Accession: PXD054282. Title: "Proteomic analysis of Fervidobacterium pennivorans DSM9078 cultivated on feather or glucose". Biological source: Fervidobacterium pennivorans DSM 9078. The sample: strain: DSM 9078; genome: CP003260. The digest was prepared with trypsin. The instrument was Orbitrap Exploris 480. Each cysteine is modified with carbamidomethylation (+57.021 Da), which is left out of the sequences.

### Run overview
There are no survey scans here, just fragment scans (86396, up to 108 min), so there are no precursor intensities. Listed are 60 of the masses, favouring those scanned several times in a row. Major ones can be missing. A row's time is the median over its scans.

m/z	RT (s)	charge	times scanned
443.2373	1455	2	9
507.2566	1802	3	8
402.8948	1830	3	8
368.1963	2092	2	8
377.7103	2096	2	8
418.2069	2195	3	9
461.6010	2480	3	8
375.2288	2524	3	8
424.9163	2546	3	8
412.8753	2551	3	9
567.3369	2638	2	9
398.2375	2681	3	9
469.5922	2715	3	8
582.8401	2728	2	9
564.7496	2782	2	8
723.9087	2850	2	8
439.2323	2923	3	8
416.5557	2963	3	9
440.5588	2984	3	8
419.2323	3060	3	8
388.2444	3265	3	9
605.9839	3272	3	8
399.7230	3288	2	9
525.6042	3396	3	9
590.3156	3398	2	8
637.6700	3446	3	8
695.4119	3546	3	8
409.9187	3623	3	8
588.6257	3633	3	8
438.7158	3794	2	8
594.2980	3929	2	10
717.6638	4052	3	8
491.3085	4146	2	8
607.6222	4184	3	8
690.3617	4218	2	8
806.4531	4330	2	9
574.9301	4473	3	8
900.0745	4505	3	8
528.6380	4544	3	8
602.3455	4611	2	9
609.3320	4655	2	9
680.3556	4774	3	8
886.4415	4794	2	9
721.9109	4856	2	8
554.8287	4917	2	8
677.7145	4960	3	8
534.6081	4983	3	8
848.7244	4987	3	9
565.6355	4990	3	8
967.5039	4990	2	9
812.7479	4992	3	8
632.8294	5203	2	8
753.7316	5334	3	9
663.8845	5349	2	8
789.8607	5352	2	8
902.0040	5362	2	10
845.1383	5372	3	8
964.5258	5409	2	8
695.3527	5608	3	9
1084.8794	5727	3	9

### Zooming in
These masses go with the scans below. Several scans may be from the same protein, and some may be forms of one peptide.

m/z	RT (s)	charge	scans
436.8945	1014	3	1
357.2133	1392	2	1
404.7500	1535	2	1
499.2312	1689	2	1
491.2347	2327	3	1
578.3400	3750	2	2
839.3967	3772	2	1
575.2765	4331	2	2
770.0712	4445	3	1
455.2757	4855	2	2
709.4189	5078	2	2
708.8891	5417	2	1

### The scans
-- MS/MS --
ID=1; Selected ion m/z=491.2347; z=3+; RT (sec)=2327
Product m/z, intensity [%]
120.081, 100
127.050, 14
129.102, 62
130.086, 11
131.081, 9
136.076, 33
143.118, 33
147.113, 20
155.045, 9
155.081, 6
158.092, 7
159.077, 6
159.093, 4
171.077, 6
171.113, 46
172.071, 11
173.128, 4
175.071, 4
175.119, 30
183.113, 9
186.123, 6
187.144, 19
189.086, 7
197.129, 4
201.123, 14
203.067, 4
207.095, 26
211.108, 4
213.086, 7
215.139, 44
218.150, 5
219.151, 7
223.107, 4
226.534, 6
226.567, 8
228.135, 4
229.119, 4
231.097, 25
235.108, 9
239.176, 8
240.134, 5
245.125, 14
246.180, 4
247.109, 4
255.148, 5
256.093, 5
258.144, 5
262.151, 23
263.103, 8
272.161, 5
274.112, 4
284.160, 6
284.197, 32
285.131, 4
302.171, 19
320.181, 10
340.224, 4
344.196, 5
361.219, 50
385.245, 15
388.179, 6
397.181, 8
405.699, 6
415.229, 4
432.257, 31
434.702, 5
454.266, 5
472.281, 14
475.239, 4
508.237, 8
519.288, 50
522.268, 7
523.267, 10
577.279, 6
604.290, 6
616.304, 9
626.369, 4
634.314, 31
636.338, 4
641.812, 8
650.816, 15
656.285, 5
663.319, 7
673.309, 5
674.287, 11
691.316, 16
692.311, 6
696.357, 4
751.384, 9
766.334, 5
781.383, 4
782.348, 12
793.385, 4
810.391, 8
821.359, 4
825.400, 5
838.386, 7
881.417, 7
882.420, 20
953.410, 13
Leading candidate: GNFRESFDSAVSR (almost certain, 99%)
Source protein: Ribosomal RNA small subunit methyltransferase G (rsmG, H9UF05)
Ion assignments:
mz,ion
120.08,immonium F
519.29,y5
361.22,y3
634.31,y6
432.26,y4
175.12,y1
262.15,y2
691.32,b6
650.82,y11++
245.13,y2-NH3
953.41,b8
172.07,b2
674.29,b6-NH3
155.05,b2-NH3
616.30,y6-H2O
641.81,y11-H2O++
810.39,a7
663.32,a6
838.39,b7
158.09,y1-NH3
577.28,y10++
673.31,b6-H2O
258.14,int(SAV)
344.20,y3-NH3
240.13,int(SAV-H2O)
475.24,b4
229.12,b4-H2O++
821.36,b7-NH3
415.23,y4-NH3
781.38,y7

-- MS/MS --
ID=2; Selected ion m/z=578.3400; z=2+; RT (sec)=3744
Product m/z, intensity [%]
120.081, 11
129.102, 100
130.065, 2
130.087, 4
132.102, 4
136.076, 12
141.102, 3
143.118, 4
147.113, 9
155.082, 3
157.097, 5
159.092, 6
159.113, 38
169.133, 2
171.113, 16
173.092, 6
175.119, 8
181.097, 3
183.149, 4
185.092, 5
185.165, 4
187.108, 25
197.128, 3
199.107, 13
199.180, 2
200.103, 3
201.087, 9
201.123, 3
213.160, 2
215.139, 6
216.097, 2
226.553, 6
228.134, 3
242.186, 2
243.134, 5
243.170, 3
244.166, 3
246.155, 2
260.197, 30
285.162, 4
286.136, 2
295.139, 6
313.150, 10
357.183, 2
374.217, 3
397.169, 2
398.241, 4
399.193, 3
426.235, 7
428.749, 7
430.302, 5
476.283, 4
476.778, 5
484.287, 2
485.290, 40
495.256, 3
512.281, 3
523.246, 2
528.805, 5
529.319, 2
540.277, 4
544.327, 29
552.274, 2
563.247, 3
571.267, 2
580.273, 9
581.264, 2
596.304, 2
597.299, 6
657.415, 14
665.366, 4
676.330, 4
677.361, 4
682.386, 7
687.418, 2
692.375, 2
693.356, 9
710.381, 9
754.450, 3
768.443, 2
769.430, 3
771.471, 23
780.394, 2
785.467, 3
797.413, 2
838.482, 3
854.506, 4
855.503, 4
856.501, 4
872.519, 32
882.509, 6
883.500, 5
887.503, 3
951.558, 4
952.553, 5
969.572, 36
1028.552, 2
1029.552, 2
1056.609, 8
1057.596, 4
Leading candidate: no peptide assigned

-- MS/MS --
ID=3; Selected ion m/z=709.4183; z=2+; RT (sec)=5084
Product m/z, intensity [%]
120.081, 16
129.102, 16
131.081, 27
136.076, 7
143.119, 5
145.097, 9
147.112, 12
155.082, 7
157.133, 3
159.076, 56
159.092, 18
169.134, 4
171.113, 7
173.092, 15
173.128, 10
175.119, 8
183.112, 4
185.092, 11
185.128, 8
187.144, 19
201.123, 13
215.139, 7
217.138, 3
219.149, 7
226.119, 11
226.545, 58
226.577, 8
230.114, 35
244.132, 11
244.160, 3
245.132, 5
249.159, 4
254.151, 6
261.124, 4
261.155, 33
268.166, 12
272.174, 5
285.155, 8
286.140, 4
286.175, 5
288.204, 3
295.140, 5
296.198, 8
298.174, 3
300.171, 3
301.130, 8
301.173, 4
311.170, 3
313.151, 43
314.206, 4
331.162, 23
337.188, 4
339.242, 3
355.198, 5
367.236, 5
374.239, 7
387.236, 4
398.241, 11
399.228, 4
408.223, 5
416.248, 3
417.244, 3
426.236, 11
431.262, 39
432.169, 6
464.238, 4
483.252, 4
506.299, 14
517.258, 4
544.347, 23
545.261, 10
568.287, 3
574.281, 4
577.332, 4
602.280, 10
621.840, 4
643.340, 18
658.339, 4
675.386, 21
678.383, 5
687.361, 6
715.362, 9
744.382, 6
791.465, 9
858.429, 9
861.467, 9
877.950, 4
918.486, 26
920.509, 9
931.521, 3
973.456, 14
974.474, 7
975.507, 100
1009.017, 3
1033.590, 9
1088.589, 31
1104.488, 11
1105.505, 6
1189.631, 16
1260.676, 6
Leading candidate: IATVLELTAPYVK (highly likely, 90%)
Source protein: Ribosomal RNA small subunit methyltransferase G (rsmG, H9UF05)
Ion assignments:
mz,ion
129.10,y1-H2O
506.30,y4
147.11,y1
268.17,b3-H2O
920.51,y8
1033.59,y9
791.47,y7
185.13,b2
136.08,immonium Y
367.24,b4-H2O
286.18,b3
678.38,y6
387.24,y7-H2O++
577.33,y5
157.13,a2
Likely co-fragmented peptide: SAATLGGWMLGINK (2+, m/z 709.88): b2 159.08, b3 230.11, y2 261.16, b4 331.16, y3 374.24, y4 431.26, y5 544.35, y6 675.39, y7 861.47, y8 918.49, y9 975.51, y10 1088.59, y11 1189.63, y12 1260.68

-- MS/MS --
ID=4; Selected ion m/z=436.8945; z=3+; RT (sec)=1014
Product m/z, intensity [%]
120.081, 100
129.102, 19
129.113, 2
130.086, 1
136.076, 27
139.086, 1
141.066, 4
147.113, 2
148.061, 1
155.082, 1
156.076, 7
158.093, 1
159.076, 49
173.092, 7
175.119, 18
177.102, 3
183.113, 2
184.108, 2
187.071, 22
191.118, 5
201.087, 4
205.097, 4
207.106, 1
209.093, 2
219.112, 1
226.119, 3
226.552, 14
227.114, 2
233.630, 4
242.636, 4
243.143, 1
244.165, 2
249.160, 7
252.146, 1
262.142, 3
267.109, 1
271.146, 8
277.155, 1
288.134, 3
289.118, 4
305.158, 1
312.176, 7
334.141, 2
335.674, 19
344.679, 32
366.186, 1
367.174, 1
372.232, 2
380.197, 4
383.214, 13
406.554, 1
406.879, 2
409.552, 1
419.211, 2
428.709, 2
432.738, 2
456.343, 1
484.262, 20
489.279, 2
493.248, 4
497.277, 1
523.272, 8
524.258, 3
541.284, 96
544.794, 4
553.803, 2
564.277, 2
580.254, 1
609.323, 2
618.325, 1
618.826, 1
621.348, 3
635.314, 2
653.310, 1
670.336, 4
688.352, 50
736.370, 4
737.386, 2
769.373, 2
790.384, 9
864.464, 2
Leading candidate: AEELKDKGNFR isolated at M+2 (highly likely, 90%)
Source protein: Ribosomal RNA small subunit methyltransferase G (rsmG, H9UF05)
Ion assignments:
mz,ion
120.08,immonium F
175.12,y1
173.09,a2
736.37,y6
493.25,y4
544.79,y9-H2O++
201.09,b2
621.35,y5
489.28,y8++
432.74,y7++
553.80,y9++
419.21,y3-NH3
609.32,y10-H2O++
864.46,y7
129.11,immonium R
618.83,y10++ isotope
158.09,y1-NH3
305.16,y2-NH3
618.33,y10++
277.16,b5-H2O++

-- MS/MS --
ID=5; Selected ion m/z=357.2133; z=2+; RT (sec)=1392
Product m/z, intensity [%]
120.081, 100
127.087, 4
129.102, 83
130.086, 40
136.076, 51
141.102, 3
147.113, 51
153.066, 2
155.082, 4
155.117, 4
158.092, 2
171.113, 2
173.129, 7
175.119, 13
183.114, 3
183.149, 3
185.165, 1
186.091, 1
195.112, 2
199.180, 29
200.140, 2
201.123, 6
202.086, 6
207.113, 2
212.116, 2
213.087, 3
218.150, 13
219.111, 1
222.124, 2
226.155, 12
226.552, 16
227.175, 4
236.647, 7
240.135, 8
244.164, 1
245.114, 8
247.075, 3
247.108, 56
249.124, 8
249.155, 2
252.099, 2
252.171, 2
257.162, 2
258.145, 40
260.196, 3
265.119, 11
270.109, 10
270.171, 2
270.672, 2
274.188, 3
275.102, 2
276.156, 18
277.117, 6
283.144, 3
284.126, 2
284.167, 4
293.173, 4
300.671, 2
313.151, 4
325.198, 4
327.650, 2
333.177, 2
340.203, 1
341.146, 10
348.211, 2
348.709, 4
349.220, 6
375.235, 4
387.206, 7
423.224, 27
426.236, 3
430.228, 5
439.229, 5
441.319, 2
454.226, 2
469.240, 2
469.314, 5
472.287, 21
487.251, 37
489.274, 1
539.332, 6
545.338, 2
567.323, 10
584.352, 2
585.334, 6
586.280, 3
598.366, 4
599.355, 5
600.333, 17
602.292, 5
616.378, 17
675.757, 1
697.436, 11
Leading candidate: LLGPDAK (highly likely, 95%)
Source protein: Permease (Ferpe_0572, H9UB12)
Ion assignments:
mz,ion
129.10,y1-H2O
147.11,y1
130.09,y1-NH3
487.25,y5
199.18,a2
600.33,y6
218.15,y2
270.11,int(GPD)
341.15,int(GPDA)
201.12,y2-NH3
430.23,y4
227.18,b2
469.24,y5-H2O
348.21,parent-H2O++
200.14,y2-H2O
300.67,y6++
284.13,int(PDA)
333.18,y3

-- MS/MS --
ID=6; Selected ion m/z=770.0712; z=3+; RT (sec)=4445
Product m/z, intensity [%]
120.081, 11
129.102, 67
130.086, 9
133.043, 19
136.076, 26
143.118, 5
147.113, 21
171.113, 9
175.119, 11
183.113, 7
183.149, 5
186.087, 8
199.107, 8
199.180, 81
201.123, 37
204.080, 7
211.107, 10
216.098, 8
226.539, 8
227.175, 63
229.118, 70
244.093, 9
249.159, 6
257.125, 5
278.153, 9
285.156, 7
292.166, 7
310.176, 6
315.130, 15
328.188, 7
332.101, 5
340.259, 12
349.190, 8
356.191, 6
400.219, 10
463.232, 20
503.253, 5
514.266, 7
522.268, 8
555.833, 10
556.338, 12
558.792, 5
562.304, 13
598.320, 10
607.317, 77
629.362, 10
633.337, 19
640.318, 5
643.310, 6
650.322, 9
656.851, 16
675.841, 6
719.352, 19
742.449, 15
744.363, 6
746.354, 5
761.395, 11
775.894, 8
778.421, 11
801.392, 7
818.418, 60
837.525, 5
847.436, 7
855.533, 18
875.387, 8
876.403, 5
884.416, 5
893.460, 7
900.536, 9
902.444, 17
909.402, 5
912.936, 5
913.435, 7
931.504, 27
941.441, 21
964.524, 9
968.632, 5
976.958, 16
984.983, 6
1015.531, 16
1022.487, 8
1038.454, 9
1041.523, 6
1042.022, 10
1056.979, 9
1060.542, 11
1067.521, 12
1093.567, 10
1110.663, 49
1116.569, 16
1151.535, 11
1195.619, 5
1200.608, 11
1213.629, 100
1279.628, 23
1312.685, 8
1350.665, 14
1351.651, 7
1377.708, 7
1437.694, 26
Leading candidate: LLLYKGPGYNEELGQAVNAMK (almost certain, 99%)
Source protein: Ribosomal RNA small subunit methyltransferase G (rsmG, H9UF05)
Ion assignments:
mz,ion
199.18,a2
129.10,y1-H2O
227.18,b2
818.42,y8
931.50,y9
136.08,immonium Y
147.11,y1
463.23,y4
633.34,y6
562.30,y5
340.26,b3
761.40,y7
1060.54,y10
1042.02,y19++ isotope
278.15,y2
130.09,y1-NH3
349.19,y3
522.27,y10-NH3++
801.39,y8-NH3
1377.71,b12
285.16,int(AVN)
984.98,y18++
744.36,y7-NH3
1041.52,y19++
643.31,y12-H2O++
356.19,int(GQAV)
257.13,int(GQA)

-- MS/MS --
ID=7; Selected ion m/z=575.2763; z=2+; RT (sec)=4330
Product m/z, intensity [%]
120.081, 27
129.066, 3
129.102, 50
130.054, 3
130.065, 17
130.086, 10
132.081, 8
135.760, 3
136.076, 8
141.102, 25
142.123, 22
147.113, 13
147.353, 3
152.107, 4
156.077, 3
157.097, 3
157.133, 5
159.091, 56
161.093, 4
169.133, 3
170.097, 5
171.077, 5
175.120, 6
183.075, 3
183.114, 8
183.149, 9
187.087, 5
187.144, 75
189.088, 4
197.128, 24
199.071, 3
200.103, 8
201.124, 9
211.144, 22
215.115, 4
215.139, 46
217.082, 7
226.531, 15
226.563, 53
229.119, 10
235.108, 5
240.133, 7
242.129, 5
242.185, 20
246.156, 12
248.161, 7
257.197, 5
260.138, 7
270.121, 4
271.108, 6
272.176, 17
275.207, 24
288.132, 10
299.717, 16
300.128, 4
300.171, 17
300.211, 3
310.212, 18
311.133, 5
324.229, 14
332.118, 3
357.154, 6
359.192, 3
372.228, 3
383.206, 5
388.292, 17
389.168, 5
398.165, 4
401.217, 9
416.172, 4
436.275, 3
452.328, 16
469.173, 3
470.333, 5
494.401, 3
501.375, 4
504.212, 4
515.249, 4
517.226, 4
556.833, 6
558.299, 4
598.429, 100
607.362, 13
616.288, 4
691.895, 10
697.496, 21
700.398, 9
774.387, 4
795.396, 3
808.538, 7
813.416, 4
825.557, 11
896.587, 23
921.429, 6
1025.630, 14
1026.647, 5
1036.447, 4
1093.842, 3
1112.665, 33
Leading candidate: not identified

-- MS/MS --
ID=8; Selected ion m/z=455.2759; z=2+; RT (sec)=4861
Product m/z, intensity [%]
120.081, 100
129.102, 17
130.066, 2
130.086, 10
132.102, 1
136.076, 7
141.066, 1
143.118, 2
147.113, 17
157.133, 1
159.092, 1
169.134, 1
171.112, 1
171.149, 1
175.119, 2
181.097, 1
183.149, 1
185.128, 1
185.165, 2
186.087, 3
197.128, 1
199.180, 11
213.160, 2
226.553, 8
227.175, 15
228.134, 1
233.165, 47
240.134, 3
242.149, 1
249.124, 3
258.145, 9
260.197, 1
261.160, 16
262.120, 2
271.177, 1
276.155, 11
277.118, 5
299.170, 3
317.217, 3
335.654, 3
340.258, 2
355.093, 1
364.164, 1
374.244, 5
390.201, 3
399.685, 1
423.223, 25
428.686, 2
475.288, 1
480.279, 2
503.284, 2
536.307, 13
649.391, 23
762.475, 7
Leading candidate: FLIIFEK (almost certain, 99%)
Source protein: Ribosomal RNA small subunit methyltransferase G (rsmG, H9UF05)
Ion assignments:
mz,ion
120.08,immonium F
233.17,a2
423.22,y3
649.39,y5
129.10,y1-H2O
147.11,y1
261.16,b2
227.18,int(LI)
536.31,y4
276.16,y2
199.18,int(LI-CO)
130.09,y1-NH3
258.15,y2-H2O
762.48,y6
277.12,int(FE)
374.24,b3
249.12,int(FE-CO)
390.20,int(IFE)
503.28,int(IIFE)
340.26,int(LII)

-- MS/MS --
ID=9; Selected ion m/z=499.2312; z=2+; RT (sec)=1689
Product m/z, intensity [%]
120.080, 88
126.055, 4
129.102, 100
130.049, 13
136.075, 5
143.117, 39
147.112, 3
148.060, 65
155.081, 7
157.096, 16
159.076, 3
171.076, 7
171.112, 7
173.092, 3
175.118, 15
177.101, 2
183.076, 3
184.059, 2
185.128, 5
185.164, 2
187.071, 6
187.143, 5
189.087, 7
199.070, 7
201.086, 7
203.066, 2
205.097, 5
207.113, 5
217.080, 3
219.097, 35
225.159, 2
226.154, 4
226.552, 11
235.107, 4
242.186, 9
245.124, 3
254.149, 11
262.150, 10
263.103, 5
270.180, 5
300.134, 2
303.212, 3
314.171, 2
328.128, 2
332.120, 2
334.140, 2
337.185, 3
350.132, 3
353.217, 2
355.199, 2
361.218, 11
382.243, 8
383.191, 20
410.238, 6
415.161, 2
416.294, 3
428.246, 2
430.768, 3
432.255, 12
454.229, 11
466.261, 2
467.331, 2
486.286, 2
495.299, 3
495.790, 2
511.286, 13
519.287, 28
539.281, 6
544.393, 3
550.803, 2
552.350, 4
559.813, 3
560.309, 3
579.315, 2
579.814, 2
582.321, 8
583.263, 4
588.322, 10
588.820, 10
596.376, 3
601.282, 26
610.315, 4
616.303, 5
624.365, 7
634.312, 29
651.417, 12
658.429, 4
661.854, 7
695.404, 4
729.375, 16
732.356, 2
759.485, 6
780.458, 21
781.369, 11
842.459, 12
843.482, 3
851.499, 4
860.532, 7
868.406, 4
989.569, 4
Compared with scan 1, this peptide measures about 474.23 Da lighter. The peaks in common include scan 1's y1, y2, y3, y4, y5 and y6. Moved by the same mass: that scan's b6 to 217.08 (b2 here).
Leading candidate: ESFDSAVSR (almost certain, 99%)
Source protein: Ribosomal RNA small subunit methyltransferase G (rsmG, H9UF05)
Ion assignments:
mz,ion
120.08,immonium F
634.31,y6
519.29,y5
175.12,y1
432.26,y4
361.22,y3
262.15,y2
199.07,b2-H2O
189.09,a2
616.30,y6-H2O
868.41,y8
217.08,b2
350.13,int(SFD)
245.12,y2-NH3
332.12,int(SFD-H2O)
Likely co-fragmented peptide: GIFGEETTNKIKR (3+, m/z 498.27): b2 171.11, y2 303.21, y3 416.29, y4 544.39, y5 658.43, y6 759.49, y7 860.53, y8 989.57

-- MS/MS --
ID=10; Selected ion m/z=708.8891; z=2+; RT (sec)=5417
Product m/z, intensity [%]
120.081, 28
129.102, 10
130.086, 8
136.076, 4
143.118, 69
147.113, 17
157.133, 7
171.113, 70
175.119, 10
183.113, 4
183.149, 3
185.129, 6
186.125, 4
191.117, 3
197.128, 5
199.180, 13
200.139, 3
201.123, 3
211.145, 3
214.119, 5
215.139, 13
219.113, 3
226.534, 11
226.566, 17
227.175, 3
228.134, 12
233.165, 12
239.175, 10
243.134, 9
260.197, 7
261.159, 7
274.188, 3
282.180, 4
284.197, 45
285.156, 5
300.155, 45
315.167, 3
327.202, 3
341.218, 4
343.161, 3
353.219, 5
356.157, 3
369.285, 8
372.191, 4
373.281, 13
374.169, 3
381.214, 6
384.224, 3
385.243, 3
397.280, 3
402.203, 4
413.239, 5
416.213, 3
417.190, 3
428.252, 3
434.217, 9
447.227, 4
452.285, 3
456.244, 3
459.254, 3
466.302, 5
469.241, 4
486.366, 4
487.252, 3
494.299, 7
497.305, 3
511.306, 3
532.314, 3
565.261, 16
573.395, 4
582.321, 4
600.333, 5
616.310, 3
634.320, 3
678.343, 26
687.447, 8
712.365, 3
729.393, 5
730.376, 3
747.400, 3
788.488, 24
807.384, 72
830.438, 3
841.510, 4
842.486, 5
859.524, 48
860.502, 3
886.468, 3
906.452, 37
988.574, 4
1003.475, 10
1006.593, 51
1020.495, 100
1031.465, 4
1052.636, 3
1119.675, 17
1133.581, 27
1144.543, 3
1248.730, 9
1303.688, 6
Leading candidate: LGLINVELMCVR (almost certain, 99%)
Source protein: Ribosomal RNA small subunit methyltransferase G (rsmG, H9UF05)
Ion assignments:
mz,ion
1020.50,y8
807.38,y6
171.11,b2
143.12,a2
284.20,b3
906.45,y7
1133.58,y9
678.34,y5
565.26,y4
199.18,int(LI-CO)
215.14,int(EL-CO)
228.13,int(IN)
175.12,y1
1003.48,y8-NH3
243.13,int(EL)
434.22,y3
369.29,a4
494.30,b5-NH3
1303.69,y11
214.12,int(NV)
341.22,int(LIN)
186.13,int(NV-CO)
227.18,int(LI)
397.28,b4
417.19,y3-NH3
274.19,y2
200.14,int(IN-CO)
343.16,int(NVE)
456.24,int(INVE)
327.20,int(INV)

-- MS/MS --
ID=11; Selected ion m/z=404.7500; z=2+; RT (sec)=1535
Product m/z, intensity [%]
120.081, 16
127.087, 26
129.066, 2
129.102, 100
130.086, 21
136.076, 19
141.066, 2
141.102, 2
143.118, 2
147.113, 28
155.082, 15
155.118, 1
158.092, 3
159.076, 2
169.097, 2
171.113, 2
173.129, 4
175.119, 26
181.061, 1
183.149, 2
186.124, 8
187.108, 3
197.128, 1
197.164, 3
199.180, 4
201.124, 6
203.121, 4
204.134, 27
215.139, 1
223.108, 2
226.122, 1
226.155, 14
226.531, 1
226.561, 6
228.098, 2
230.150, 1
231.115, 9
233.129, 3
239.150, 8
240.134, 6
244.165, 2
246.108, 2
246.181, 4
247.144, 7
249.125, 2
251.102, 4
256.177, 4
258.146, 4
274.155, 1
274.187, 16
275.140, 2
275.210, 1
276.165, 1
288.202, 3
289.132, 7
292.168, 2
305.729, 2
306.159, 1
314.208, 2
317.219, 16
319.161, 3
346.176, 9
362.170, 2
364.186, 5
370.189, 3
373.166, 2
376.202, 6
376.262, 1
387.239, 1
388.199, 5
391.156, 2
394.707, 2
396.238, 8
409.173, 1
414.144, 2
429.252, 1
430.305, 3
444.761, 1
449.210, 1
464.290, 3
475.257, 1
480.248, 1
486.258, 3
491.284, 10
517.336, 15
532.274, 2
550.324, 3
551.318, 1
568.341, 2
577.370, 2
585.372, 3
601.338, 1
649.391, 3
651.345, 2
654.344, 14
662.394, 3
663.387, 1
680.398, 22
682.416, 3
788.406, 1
Leading candidate: KYSILGK (almost certain, 99%)
Source protein: Ribosomal RNA small subunit methyltransferase G (rsmG, H9UF05)
Ion assignments:
mz,ion
129.10,y1-H2O
147.11,y1
204.13,y2
680.40,y6
130.09,y1-NH3
136.08,immonium Y
317.22,y3
517.34,y5
346.18,int(YSI-H2O)
396.24,parent-NH3++
186.12,y2-H2O
364.19,int(YSI)
187.11,y2-NH3
662.39,b6
430.31,y4
362.17,b3-NH3
292.17,b2
275.14,b2-NH3
314.21,int(SIL)
475.26,b4-NH3
274.16,b2-H2O

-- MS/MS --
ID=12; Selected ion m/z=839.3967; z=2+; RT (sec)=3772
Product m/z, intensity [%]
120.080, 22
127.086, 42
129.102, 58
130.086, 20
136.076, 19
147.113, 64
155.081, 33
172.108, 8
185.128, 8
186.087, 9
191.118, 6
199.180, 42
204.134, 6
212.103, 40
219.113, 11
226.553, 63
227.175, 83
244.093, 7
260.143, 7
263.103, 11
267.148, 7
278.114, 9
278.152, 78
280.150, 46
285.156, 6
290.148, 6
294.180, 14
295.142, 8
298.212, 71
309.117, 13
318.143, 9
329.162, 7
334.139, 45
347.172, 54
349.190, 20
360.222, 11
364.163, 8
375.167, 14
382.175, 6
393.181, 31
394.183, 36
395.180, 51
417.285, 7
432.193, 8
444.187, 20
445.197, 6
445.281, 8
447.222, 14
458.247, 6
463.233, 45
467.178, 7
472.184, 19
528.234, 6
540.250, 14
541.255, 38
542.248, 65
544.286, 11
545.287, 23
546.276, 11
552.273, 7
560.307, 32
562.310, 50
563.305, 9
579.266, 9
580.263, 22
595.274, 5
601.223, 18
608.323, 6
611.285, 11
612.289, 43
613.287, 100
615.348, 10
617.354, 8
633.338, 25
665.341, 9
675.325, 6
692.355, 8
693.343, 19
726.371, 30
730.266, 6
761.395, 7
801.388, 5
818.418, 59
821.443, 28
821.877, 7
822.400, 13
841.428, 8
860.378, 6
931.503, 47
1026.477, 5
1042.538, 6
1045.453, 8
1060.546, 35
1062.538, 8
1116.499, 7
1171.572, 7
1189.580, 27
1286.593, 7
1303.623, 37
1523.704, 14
Against scan 6, the neutral mass is about 630.41 Da lighter. Recurring here: scan 6's y2, y3, y4, y6, y7, y8, y9 and y10.
Leading candidate: GPGYNEELGQAVNAMK (almost certain, 99%)
Source protein: Ribosomal RNA small subunit methyltransferase G (rsmG, H9UF05)
Ion assignments:
mz,ion
278.15,y2
147.11,y1
818.42,y8
129.10,y1-H2O
347.17,a4
931.50,y9
463.23,y4
127.09,a2
212.10,b3
1303.62,y12
1060.55,y10
155.08,b2
1189.58,y11
633.34,y6
349.19,y3
130.09,y1-NH3
136.08,immonium Y
472.18,b5-NH3
601.22,b6-NH3
375.17,b4
1523.70,y14
318.14,int(PGY)
1045.45,b10
260.14,y2-H2O
1116.50,b11
761.40,y7
1286.59,y12-NH3
1171.57,y11-H2O
285.16,int(AVN)
730.27,b7-NH3
1042.54,y10-H2O
860.38,b8
801.39,y8-NH3

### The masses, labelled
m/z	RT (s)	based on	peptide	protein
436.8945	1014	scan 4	AEELKDKGNFR isolated at M+2	rsmG
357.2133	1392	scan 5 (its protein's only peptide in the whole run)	LLGPDAK	Permease (H9UB12) (rests on one peptide)
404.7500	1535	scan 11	KYSILGK	rsmG
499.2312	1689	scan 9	ESFDSAVSR	rsmG
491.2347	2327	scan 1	GNFRESFDSAVSR	rsmG
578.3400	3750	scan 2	no label	-
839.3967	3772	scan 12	GPGYNEELGQAVNAMK	rsmG
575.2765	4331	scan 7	no label	-
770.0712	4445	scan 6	LLLYKGPGYNEELGQAVNAMK	rsmG
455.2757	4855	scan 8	FLIIFEK	rsmG
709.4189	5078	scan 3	IATVLELTAPYVK	rsmG
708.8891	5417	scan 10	LGLINVELMCVR	rsmG

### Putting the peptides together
- Scans 1, 3, 4, 6, 8, 9, 10, 11 and 12: 9 peptides of Ribosomal RNA small subunit methyltransferase G (rsmG, H9UF05). These scans cover residues 93-124, 129-141, 146-166, 177-183 and 186-192 of its 213 residues.